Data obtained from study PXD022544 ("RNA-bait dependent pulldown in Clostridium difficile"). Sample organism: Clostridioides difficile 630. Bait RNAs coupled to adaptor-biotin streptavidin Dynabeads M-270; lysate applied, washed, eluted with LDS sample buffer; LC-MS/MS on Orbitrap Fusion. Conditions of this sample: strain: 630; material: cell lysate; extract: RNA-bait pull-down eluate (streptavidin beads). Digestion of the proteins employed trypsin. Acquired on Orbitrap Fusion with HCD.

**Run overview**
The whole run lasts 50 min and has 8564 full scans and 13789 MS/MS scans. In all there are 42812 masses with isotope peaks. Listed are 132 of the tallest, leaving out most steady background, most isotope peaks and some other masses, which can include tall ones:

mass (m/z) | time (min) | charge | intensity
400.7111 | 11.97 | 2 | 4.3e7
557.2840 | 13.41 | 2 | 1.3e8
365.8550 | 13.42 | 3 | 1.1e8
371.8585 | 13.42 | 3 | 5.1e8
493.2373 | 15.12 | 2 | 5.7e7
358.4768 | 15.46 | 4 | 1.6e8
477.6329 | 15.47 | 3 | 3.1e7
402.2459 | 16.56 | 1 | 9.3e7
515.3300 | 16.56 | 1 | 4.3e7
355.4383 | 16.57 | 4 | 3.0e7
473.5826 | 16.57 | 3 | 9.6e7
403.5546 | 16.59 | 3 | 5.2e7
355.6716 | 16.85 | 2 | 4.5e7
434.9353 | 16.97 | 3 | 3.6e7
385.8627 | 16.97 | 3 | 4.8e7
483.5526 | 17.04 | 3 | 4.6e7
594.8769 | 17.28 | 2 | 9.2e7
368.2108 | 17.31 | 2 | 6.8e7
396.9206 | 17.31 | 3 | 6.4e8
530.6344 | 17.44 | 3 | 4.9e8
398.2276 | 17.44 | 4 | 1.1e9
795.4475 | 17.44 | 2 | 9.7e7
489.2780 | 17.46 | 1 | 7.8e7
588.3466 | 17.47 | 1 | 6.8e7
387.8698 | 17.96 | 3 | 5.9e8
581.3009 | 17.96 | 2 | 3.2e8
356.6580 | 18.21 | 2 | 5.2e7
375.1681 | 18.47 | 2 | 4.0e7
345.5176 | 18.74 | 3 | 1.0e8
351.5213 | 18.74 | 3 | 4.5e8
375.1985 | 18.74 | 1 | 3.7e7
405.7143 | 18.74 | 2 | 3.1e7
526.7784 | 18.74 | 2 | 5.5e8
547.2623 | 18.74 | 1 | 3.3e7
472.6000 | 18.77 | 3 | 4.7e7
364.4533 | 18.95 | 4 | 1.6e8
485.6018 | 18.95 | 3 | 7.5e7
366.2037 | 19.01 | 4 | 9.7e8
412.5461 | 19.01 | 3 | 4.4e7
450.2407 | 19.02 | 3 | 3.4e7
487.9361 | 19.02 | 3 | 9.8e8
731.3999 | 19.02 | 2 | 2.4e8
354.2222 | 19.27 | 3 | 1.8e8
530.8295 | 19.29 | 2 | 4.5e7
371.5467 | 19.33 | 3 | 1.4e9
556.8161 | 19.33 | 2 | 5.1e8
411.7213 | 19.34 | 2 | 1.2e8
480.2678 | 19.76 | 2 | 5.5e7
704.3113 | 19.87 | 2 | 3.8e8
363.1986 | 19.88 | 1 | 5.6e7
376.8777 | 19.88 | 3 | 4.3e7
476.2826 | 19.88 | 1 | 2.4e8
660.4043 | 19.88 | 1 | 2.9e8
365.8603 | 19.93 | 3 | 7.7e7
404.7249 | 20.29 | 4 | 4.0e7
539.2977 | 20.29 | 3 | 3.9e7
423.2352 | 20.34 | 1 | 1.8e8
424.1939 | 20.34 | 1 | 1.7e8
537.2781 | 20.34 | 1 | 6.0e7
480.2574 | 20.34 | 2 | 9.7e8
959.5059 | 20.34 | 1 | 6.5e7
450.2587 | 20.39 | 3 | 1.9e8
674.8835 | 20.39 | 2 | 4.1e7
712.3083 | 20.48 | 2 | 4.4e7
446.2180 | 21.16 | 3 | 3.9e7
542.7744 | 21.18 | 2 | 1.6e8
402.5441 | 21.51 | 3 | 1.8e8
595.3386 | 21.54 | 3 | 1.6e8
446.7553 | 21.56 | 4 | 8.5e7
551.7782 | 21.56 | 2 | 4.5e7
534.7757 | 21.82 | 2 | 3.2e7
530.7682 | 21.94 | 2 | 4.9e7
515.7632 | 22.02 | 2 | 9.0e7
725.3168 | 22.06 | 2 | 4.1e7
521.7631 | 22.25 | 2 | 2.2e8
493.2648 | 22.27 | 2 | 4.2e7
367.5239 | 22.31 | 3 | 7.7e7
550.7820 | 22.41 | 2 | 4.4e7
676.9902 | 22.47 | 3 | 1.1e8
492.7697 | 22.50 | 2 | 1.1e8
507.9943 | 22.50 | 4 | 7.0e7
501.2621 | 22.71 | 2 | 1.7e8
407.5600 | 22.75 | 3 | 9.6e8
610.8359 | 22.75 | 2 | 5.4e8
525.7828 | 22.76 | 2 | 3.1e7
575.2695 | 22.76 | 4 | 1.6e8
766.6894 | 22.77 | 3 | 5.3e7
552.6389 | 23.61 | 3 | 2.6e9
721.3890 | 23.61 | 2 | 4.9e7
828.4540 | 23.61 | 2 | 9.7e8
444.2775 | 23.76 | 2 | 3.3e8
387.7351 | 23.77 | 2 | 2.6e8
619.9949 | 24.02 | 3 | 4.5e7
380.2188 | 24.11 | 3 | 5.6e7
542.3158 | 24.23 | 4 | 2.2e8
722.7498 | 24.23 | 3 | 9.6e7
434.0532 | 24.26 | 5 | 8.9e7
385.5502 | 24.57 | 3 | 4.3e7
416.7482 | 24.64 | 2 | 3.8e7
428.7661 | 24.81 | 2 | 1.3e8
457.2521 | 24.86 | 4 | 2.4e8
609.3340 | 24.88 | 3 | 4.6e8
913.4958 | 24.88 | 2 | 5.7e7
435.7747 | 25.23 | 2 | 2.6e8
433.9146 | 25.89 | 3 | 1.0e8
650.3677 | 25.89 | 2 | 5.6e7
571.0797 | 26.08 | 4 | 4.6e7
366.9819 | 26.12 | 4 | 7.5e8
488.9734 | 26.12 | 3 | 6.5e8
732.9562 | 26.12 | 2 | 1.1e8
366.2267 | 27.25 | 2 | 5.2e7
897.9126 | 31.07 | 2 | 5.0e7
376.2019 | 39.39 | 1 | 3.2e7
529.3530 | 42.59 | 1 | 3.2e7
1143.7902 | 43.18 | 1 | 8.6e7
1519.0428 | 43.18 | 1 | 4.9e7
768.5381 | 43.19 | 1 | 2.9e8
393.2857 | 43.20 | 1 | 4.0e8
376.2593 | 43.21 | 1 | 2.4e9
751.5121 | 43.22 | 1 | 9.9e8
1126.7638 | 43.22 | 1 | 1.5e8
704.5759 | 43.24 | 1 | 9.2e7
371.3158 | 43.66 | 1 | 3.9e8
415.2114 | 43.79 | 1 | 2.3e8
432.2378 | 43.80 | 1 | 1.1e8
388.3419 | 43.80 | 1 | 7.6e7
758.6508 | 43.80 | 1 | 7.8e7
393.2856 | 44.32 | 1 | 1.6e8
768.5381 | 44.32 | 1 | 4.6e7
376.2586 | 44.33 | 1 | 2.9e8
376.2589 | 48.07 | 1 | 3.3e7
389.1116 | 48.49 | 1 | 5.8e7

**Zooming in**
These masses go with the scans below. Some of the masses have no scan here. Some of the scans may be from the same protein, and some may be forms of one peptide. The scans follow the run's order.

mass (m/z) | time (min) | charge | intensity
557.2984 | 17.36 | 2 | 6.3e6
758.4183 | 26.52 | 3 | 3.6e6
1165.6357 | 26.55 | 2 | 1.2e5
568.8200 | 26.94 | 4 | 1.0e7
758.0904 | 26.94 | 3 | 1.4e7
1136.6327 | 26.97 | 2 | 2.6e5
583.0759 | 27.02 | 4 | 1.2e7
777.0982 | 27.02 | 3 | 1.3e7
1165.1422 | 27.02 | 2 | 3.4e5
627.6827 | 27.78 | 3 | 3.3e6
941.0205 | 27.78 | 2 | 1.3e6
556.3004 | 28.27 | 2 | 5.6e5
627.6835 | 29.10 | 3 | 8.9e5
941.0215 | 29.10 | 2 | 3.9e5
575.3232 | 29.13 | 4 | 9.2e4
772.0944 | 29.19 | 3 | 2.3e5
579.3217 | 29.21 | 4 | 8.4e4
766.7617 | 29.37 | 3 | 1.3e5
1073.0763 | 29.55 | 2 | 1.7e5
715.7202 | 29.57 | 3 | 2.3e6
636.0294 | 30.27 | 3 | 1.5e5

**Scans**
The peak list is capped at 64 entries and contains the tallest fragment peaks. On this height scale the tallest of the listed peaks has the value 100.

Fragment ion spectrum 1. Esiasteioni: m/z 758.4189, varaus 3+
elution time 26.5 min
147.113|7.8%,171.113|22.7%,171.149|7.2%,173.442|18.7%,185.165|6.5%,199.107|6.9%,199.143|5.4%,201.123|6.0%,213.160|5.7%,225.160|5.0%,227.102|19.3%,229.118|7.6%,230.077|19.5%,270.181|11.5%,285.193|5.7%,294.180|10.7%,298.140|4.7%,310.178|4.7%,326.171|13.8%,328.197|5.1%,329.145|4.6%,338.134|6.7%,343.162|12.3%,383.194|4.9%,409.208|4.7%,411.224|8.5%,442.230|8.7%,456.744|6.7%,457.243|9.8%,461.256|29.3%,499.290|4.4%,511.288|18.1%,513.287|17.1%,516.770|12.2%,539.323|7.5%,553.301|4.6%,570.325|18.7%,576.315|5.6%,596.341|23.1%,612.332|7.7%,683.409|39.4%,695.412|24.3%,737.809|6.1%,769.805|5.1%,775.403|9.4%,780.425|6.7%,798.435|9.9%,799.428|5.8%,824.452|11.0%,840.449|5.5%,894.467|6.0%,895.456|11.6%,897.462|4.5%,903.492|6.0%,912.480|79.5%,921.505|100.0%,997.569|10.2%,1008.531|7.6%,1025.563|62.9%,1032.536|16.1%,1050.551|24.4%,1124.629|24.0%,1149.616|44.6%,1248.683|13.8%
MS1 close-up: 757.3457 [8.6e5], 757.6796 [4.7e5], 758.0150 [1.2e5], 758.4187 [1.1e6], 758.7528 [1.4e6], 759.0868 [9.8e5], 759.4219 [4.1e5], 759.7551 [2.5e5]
Peak annotations: y1 147.113 | internal VV-CO 171.149 | internal IV-CO 185.165 | internal EP-CO 199.107 | internal VV 199.143 | internal IN[+0.9840]-CO 201.123 | internal IV 213.160 | internal EP 227.102 | internal IN[+0.9840] 229.118 | internal N[+0.9840]N 230.077 | internal VGK 285.193 | y2 310.178 | internal VEP 326.171 | b3 328.197 | internal AQE 329.145 | internal IN[+0.9840]N 343.162 | internal PEVG 383.194 | y3 411.224 | internal AQEL 442.230 | b8²⁺ 456.744 | b4 457.243 | y8²⁺ 461.256 | internal PEVGK 511.288 | b9²⁺ 513.287 | y9-H2O²⁺ 516.770 | y4 539.323 | b5-NH3 553.301 | b5 570.325 | y5 596.341 | internal PEVGKT 612.332 | b6 683.409 | y6 695.412 | b7-H2O 780.425 | b7 798.435 | y7 824.452 | b8-H2O 894.467 | b8-NH3 895.456 | y8-H2O 903.492 | b8 912.480 | y8 921.505 | a9 997.569 | b9-NH3 1008.531 | b9 1025.563 | y9-H2O 1032.536 | y9 1050.551 | b10 1124.629 | y10 1149.616 | y11 1248.683
Best candidate: KAQELIN[+0.9840]NIVVEPEVGKTYK
Confidence: favoured, 80%
Next best: KAQELINN[+0.9840]IVVEPEVGKTYK (outside chance, 15%)

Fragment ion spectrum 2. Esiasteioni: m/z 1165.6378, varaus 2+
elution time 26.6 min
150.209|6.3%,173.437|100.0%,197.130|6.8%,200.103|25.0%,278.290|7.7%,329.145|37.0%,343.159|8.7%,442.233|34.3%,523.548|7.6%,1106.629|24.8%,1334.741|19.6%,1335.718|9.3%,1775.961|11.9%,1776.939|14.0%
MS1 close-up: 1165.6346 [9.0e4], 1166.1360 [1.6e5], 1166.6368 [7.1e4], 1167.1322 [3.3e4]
Peak annotations: b2 200.103 | b3 329.145 | b4 442.233 | y10 1106.629 | y12 1334.741 | y16 1775.961
Best candidate: AQELIN[+0.9840]NIVVEPEVGKTYKGK
Confidence: uncertain, 45%
Next best: AQELINN[+0.9840]IVVEPEVGKTYKGK (uncertain, 40%); none of these (outside chance, 15%)

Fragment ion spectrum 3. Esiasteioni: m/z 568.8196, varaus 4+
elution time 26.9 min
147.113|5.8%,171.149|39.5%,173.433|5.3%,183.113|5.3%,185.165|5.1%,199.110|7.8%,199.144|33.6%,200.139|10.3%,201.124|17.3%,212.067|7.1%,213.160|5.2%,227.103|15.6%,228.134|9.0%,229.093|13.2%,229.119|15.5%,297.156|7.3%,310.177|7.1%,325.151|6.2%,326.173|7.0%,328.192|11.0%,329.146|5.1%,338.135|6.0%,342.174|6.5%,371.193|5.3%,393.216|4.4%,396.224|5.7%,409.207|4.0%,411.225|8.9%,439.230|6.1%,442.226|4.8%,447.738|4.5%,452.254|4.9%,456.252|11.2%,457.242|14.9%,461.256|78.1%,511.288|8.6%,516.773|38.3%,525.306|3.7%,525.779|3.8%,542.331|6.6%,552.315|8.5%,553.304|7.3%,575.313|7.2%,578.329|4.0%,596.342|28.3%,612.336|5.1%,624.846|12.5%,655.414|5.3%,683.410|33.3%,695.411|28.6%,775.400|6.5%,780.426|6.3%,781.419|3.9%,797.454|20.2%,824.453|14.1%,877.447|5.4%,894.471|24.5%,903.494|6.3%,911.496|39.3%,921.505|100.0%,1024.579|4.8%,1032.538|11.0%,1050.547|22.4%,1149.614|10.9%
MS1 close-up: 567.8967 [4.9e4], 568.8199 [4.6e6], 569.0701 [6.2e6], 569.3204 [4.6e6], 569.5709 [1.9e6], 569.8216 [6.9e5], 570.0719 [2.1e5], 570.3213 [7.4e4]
Peak annotations: y1 147.113 | internal VV-CO 171.149 | b2-NH3 183.113 | internal IV-CO 185.165 | internal EP-CO 199.110 | internal VV 199.144 | b2 200.139 | internal VE-CO 201.124 | internal IV 213.160 | internal EP 227.103 | internal IN 228.134 | internal NN 229.093 | internal VE 229.119 | y2 310.177 | internal VEP 326.173 | internal AQE 329.146 | internal QEL 371.193 | y3-H2O 393.216 | y3 411.225 | b4-H2O 439.230 | b8-NH3²⁺ 447.738 | y8-H2O²⁺ 452.254 | b8²⁺ 456.252 | b4 457.242 | y8²⁺ 461.256 | internal PEVGK 511.288 | y9-H2O²⁺ 516.773 | y9²⁺ 525.779 | b5-H2O 552.315 | b5-NH3 553.304 | y10²⁺ 575.313 | y5-H2O 578.329 | y5 596.342 | internal PEVGKT 612.336 | y11²⁺ 624.846 | a6 655.414 | b6 683.410 | y6 695.411 | b7-NH3 780.426 | b7 797.454 | y7 824.453 | b8-NH3 894.471 | y8-H2O 903.494 | b8 911.496 | y8 921.505 | b9 1024.579 | y9-H2O 1032.538 | y9 1050.547 | y10 1149.614
Best candidate: KAQELINNIVVEPEVGKTYK
Confidence: secure, 99%
Next best: n/a

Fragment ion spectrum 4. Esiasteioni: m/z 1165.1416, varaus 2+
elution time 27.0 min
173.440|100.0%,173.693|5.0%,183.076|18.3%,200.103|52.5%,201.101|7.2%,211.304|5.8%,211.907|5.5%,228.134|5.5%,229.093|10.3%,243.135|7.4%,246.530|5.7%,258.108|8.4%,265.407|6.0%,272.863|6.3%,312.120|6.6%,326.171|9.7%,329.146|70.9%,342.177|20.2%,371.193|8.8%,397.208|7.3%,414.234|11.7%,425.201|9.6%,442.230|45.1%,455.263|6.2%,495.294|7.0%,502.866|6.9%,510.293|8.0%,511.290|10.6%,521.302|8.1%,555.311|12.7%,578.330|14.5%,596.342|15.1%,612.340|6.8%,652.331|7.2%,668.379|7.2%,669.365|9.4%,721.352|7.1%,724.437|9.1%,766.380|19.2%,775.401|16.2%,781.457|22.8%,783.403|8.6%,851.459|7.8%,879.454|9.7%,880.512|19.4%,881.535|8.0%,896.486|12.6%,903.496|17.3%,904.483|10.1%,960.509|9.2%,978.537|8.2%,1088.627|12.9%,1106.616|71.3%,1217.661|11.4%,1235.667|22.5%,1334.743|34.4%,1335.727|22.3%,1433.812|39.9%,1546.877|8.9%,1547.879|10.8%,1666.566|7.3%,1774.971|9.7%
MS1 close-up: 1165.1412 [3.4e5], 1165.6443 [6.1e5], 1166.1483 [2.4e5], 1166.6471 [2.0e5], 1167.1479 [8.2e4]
Peak annotations: b2-NH3 183.076 | b2 200.103 | internal IN 228.134 | internal NN 229.093 | internal EL 243.135 | internal QE 258.108 | b3-NH3 312.120 | internal VEP 326.171 | b3 329.146 | internal INN 342.177 | internal QEL 371.193 | a4 414.234 | b4-NH3 425.201 | b4 442.230 | internal LINN 455.263 | y4 495.294 | internal PEVGK 511.290 | b5 555.311 | y5-H2O 578.330 | y5 596.342 | internal PEVGKT 612.340 | b6-NH3 652.331 | b6 669.365 | y6 724.437 | b7-NH3 766.380 | y7 781.457 | b7 783.403 | b8-NH3 879.454 | b8 896.486 | b9-NH3 978.537 | y10-H2O 1088.627 | y10 1106.616 | y11-H2O 1217.661 | y11 1235.667 | y12 1334.743 | y13 1433.812 | y14 1546.877 | y14 M+1 1547.879 | y16 1774.971
Best candidate: AQELINNIVVEPEVGKTYKGK
Confidence: secure, 99%
Next best: n/a

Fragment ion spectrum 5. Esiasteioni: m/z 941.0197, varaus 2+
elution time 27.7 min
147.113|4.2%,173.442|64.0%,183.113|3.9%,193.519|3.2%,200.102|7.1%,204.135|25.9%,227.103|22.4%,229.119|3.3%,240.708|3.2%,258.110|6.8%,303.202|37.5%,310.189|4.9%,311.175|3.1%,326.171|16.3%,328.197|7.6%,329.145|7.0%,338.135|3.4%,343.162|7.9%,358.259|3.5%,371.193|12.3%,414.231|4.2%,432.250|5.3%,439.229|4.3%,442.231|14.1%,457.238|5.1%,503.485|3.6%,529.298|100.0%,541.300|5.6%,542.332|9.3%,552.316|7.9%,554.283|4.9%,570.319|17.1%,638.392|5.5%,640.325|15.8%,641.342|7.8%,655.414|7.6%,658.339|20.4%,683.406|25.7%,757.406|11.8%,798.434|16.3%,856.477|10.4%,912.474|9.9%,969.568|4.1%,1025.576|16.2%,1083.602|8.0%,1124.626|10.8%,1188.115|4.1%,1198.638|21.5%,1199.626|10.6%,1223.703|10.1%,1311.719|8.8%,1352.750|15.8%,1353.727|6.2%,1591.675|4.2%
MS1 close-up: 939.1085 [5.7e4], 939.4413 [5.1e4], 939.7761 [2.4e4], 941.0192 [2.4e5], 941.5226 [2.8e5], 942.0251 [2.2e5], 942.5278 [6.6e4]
Relative to scan 3, this peptide measures about 391.22 Da lighter. The peaks in common include that scan's b4, b6 and y1.
Peak annotations: y1 147.113 | b2-NH3 183.113 | internal AQ 200.102 | y2 204.135 | internal EP 227.103 | internal IN[+0.9840] 229.119 | internal QE 258.110 | y3 303.202 | b3-H2O 310.189 | b3-NH3 311.175 | internal VEP 326.171 | b3 328.197 | internal AQE 329.145 | internal IN[+0.9840]N 343.162 | internal QEL 371.193 | y4-H2O 414.231 | y4 432.250 | b4-H2O 439.229 | internal AQEL 442.231 | b4 457.238 | y5 529.298 | a5 542.332 | b5-H2O 552.316 | b5 570.319 | y6-H2O 640.325 | a6 655.414 | y6 658.339 | b6 683.406 | y7 757.406 | b7 798.434 | y8 856.477 | b8 912.474 | y9 969.568 | b9 1025.576 | y10 1083.602 | b10 1124.626 | y11 1198.638 | b11 1223.703 | y12 1311.719 | b12 1352.750
Best candidate: KAQELIN[+0.9840]NIVVEPEVGK
Confidence: secure, 99%
Next best: n/a

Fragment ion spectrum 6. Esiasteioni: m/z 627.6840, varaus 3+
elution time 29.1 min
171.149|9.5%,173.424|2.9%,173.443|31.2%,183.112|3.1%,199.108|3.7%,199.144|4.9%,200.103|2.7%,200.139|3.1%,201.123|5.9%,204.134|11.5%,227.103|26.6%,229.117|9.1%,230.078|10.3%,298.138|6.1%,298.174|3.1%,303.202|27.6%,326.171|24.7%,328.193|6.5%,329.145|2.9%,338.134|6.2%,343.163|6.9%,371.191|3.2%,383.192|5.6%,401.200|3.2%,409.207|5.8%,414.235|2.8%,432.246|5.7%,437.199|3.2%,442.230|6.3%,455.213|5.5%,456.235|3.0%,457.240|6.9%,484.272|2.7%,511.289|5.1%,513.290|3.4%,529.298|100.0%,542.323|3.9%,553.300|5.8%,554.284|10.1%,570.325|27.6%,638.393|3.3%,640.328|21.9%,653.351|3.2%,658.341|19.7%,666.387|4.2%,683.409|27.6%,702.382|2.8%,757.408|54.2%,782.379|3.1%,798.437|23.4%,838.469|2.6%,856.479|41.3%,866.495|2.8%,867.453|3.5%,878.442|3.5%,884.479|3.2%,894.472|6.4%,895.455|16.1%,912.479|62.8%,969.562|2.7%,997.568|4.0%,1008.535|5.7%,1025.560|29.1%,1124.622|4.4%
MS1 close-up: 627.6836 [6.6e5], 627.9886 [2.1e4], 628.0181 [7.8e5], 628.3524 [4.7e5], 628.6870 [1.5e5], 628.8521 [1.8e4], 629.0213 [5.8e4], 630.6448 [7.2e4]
Same neutral mass as scan 5, at another charge. Shared peaks include scan 5's y2, y3, y4, y5, y6, y7, y8 and y9.
Peak annotations: internal VV-CO 171.149 | b2-NH3 183.112 | internal EP-CO 199.108 | internal VV 199.144 | internal AQ 200.103 | b2 200.139 | internal IN[+0.9840]-CO 201.123 | y2 204.134 | internal EP 227.103 | internal IN[+0.9840] 229.117 | internal N[+0.9840]N 230.078 | y3 303.202 | internal VEP 326.171 | internal AQE 329.145 | internal IN[+0.9840]N 343.163 | internal QEL 371.191 | internal PEVG 383.192 | y4-H2O 414.235 | y4 432.246 | internal AQEL 442.230 | internal VEPE 455.213 | b4 457.240 | y5-H2O 511.289 | b9²⁺ 513.290 | y5 529.298 | b5-NH3 553.300 | b5 570.325 | y6-H2O 640.328 | y6 658.341 | b6-NH3 666.387 | b6 683.409 | y7 757.408 | b7 798.437 | y8-H2O 838.469 | y8 856.479 | a8 884.479 | b8-H2O 894.472 | b8-NH3 895.455 | b8 912.479 | y9 969.562 | a9 997.568 | b9-NH3 1008.535 | b9 1025.560 | b10 1124.622
Best candidate: KAQELIN[+0.9840]NIVVEPEVGK
Confidence: secure, 98%
Next best: n/a

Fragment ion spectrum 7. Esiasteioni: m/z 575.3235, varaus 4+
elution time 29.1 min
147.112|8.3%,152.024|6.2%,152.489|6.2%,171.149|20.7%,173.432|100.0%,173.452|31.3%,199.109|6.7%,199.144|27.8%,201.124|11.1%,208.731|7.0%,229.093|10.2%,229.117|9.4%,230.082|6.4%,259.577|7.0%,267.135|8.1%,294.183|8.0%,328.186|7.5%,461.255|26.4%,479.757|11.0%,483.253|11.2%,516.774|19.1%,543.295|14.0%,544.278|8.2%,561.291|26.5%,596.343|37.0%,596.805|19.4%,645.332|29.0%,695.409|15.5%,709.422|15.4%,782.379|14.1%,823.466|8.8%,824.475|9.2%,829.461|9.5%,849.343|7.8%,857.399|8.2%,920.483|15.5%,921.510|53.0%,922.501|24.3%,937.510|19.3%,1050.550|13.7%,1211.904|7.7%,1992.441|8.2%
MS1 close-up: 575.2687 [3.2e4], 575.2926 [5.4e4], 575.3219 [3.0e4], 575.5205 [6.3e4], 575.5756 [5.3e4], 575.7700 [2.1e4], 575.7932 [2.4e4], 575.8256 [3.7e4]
Peak annotations: y1 147.112 | internal VVE 328.186 | y8²⁺ 461.255 | b4 483.253 | y9-H2O²⁺ 516.774 | b5 596.343 | y6 695.409 | b6 709.422 | b7 823.466 | b7 M+1 824.475 | b8-NH3 920.483 | y8 921.510 | b8 937.510 | y9 1050.550
Best candidate: [+26.0157]-KAQELINNIVVEPEVGKTYK
Confidence: outside chance, 35%
Next best: none of these (favoured, 65%)

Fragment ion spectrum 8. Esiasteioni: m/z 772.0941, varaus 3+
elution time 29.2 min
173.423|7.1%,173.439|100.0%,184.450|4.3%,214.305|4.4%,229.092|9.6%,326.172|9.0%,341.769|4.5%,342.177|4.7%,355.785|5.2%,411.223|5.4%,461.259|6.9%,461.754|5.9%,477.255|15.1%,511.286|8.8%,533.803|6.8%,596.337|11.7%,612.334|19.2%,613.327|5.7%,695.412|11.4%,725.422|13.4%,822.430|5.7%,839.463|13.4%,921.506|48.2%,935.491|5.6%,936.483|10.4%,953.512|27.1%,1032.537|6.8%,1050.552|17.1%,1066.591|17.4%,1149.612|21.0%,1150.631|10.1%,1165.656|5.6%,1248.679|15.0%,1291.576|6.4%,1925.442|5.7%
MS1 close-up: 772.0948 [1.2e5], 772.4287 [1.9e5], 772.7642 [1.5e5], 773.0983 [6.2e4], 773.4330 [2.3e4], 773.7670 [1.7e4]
Against scan 3, this peptide measures about 42.01 Da heavier. Shared peaks include that scan's y3, y5, y6, y8, y8²⁺, y9 and y10. Shifted by that mass, divided by the ion's charge: that scan's b6 to 725.422, b7 to 839.463, b8 to 953.512, b8²⁺ to 477.255, b9 to 1066.591.
Peak annotations: internal NN 229.092 | internal VEP 326.172 | internal INN 342.177 | y3 411.223 | y8²⁺ 461.259 | b8²⁺ 477.255 | internal PEVGK 511.286 | b9²⁺ 533.803 | y5 596.337 | b5 612.334 | y6 695.412 | b6 725.422 | b7-NH3 822.430 | b7 839.463 | y8 921.506 | b8-H2O 935.491 | b8-NH3 936.483 | b8 953.512 | y9-H2O 1032.537 | y9 1050.552 | b9 1066.591 | y10 1149.612 | b10 1165.656 | y11 1248.679
Best candidate: [+42.0106]-KAQELINNIVVEPEVGKTYK
Confidence: probable, 85%
Next best: none of these (outside chance, 15%)

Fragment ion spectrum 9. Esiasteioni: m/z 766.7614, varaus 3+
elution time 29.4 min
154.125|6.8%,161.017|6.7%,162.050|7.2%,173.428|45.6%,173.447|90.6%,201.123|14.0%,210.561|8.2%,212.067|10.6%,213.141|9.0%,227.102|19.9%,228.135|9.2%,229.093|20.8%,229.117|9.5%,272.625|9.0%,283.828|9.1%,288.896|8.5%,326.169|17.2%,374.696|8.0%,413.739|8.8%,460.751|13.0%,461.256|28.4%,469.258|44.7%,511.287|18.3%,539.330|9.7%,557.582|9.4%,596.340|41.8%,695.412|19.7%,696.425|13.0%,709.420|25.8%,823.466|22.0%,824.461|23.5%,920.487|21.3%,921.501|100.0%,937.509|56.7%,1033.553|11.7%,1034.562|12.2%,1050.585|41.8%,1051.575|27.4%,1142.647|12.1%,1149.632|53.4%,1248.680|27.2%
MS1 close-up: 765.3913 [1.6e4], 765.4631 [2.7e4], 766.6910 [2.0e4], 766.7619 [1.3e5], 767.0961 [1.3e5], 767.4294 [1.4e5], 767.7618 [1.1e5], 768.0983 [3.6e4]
Peak annotations: internal VE-CO 201.123 | internal EP 227.102 | internal IN 228.135 | internal NN 229.093 | internal VE 229.117 | internal VEP 326.169 | b8-NH3²⁺ 460.751 | y8²⁺ 461.256 | b8²⁺ 469.258 | internal PEVGK 511.287 | b5 596.340 | y6 695.412 | b6 709.420 | b7 823.466 | b8-NH3 920.487 | y8 921.501 | b8 937.509 | b9 1050.585 | precursor²⁺ 1149.632 | y11 1248.680
Best candidate: [+26.0157]-KAQELINNIVVEPEVGKTYK
Confidence: outside chance, 35%
Next best: none of these (favoured, 65%)

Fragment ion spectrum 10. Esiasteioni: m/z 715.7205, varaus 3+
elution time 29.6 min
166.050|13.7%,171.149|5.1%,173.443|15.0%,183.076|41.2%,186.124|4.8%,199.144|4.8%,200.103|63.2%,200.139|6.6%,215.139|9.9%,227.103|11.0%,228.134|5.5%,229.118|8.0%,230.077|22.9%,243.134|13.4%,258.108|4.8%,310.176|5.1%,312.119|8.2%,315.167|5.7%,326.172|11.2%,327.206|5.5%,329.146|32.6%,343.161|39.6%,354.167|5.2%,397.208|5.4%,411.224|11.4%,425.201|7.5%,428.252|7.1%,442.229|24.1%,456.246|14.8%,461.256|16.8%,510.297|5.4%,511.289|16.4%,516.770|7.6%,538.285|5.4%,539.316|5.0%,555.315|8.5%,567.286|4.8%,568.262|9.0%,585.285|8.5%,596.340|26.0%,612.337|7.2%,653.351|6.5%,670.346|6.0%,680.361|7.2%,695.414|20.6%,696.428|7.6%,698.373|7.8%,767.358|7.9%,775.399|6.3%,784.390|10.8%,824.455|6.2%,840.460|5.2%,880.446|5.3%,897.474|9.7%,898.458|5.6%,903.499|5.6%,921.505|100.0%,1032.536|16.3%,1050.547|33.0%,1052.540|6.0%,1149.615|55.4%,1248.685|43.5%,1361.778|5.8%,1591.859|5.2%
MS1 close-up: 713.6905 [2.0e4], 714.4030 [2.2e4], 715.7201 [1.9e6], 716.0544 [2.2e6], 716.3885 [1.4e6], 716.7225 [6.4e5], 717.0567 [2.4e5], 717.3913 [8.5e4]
Compared with scan 3, the neutral mass is about 127.11 Da lighter. Recurring here: scan 3's y3, y5, y6, y7, y8, y8²⁺, y9 and y10. Shifted by that mass: that scan's b7 to 670.346 (b6 here), b8 to 784.390 (b7 here), b9 to 897.474 (b8 here).
Peak annotations: internal VV-CO 171.149 | b2-NH3 183.076 | internal GK 186.124 | internal VV 199.144 | b2 200.103 | internal NI-CO 200.139 | internal EL-CO 215.139 | internal EP 227.103 | internal NI 228.134 | internal IN[+0.9840] 229.118 | internal N[+0.9840]N 230.077 | internal EL 243.134 | internal QE 258.108 | y2 310.176 | b3-NH3 312.119 | internal VEP 326.172 | internal NIV 327.206 | b3 329.146 | internal IN[+0.9840]N 343.161 | y3 411.224 | b4-NH3 425.201 | b4 442.229 | internal LIN[+0.9840]N 456.246 | y8²⁺ 461.256 | internal PEVGK 511.289 | y9-H2O²⁺ 516.770 | b5-NH3 538.285 | y4 539.316 | b5 555.315 | y5 596.340 | internal PEVGKT 612.337 | b6 670.346 | y6 695.414 | b7-NH3 767.358 | b7 784.390 | y7 824.455 | b8-NH3 880.446 | b8 897.474 | y8-H2O 903.499 | y8 921.505 | y9-H2O 1032.536 | y9 1050.547 | y10 1149.615 | y11 1248.685 | y12 1361.778
Best candidate: AQELIN[+0.9840]NIVVEPEVGKTYK
Confidence: probable, 85%
Next best: AQELINN[+0.9840]IVVEPEVGKTYK (outside chance, 10%)

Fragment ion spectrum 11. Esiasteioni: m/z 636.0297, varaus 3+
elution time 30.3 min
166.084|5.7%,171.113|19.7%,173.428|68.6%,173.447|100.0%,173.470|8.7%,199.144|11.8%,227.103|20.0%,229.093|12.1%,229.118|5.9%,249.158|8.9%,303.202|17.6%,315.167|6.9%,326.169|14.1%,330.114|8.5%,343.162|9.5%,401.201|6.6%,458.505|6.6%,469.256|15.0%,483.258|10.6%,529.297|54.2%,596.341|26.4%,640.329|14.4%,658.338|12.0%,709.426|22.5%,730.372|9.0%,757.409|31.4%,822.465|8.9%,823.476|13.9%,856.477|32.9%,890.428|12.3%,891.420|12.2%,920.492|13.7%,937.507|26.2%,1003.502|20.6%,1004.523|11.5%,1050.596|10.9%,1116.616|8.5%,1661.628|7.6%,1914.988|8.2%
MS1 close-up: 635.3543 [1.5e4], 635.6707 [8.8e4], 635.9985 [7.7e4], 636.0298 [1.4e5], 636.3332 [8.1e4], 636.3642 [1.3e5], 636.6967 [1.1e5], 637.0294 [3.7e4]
Against scan 6, the neutral mass is about 25.04 Da heavier. The peaks in common include that scan's y3, y5, y6, y7 and y8. Moved by the same mass: scan 6's b7 to 823.476, b8 to 937.507, b9 to 1050.596.
Peak annotations: internal VV 199.144 | internal EP 227.103 | internal NN 229.093 | internal VE 229.118 | y3 303.202 | internal VEP 326.169 | b8²⁺ 469.256 | b4 483.258 | y5 529.297 | b5 596.341 | y6-H2O 640.329 | y6 658.338 | b6 709.426 | y7 757.409 | b7 823.476 | y8 856.477 | b8-NH3 920.492 | b8 937.507 | b9 1050.596
Best candidate: [+26.0157]-KAQELINNIVVEPEVGK
Confidence: favoured, 80%
Next best: none of these (outside chance, 20%)

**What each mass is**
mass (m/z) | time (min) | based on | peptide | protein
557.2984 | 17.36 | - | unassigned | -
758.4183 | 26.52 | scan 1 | KAQELIN[+0.9840]NIVVEPEVGKTYK (site uncertain) | pnp
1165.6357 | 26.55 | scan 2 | AQELIN[+0.9840]NIVVEPEVGKTYKGK (uncertain) | pnp
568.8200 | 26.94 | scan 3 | KAQELINNIVVEPEVGKTYK | pnp
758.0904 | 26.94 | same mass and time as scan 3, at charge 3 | KAQELINNIVVEPEVGKTYK | pnp
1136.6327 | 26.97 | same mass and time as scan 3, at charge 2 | KAQELINNIVVEPEVGKTYK | pnp
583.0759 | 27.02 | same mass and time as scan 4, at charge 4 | AQELINNIVVEPEVGKTYKGK | pnp
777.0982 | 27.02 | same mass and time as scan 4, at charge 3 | AQELINNIVVEPEVGKTYKGK | pnp
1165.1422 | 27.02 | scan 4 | AQELINNIVVEPEVGKTYKGK | pnp
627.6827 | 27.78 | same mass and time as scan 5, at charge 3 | KAQELIN[+0.9840]NIVVEPEVGK | pnp
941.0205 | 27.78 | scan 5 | KAQELIN[+0.9840]NIVVEPEVGK | pnp
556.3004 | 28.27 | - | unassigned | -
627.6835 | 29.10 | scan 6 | KAQELIN[+0.9840]NIVVEPEVGK | pnp
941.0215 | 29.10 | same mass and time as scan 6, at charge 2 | KAQELIN[+0.9840]NIVVEPEVGK | pnp
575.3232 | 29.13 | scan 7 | [+26.0157]-KAQELINNIVVEPEVGKTYK (only a guess) | pnp, if the peptide is right
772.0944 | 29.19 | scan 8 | [+42.0106]-KAQELINNIVVEPEVGKTYK | pnp
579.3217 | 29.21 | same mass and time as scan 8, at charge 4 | [+42.0106]-KAQELINNIVVEPEVGKTYK | pnp
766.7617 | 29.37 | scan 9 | [+26.0157]-KAQELINNIVVEPEVGKTYK (only a guess) | pnp, if the peptide is right
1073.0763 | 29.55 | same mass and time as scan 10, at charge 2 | AQELIN[+0.9840]NIVVEPEVGKTYK (site uncertain) | pnp
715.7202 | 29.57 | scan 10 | AQELIN[+0.9840]NIVVEPEVGKTYK (site uncertain) | pnp
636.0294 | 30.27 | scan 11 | [+26.0157]-KAQELINNIVVEPEVGK (uncertain) | pnp, if the peptide is right

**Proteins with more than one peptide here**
- Scans 1, 2, 3, 4, 5, 6, 8 and 10: 4 peptides of Polyribonucleotide nucleotidyltransferase (pnp, Q18BI4). These scans cover residues 609-630 of its 703 residues. Scans 7, 9 and 11 may belong here too.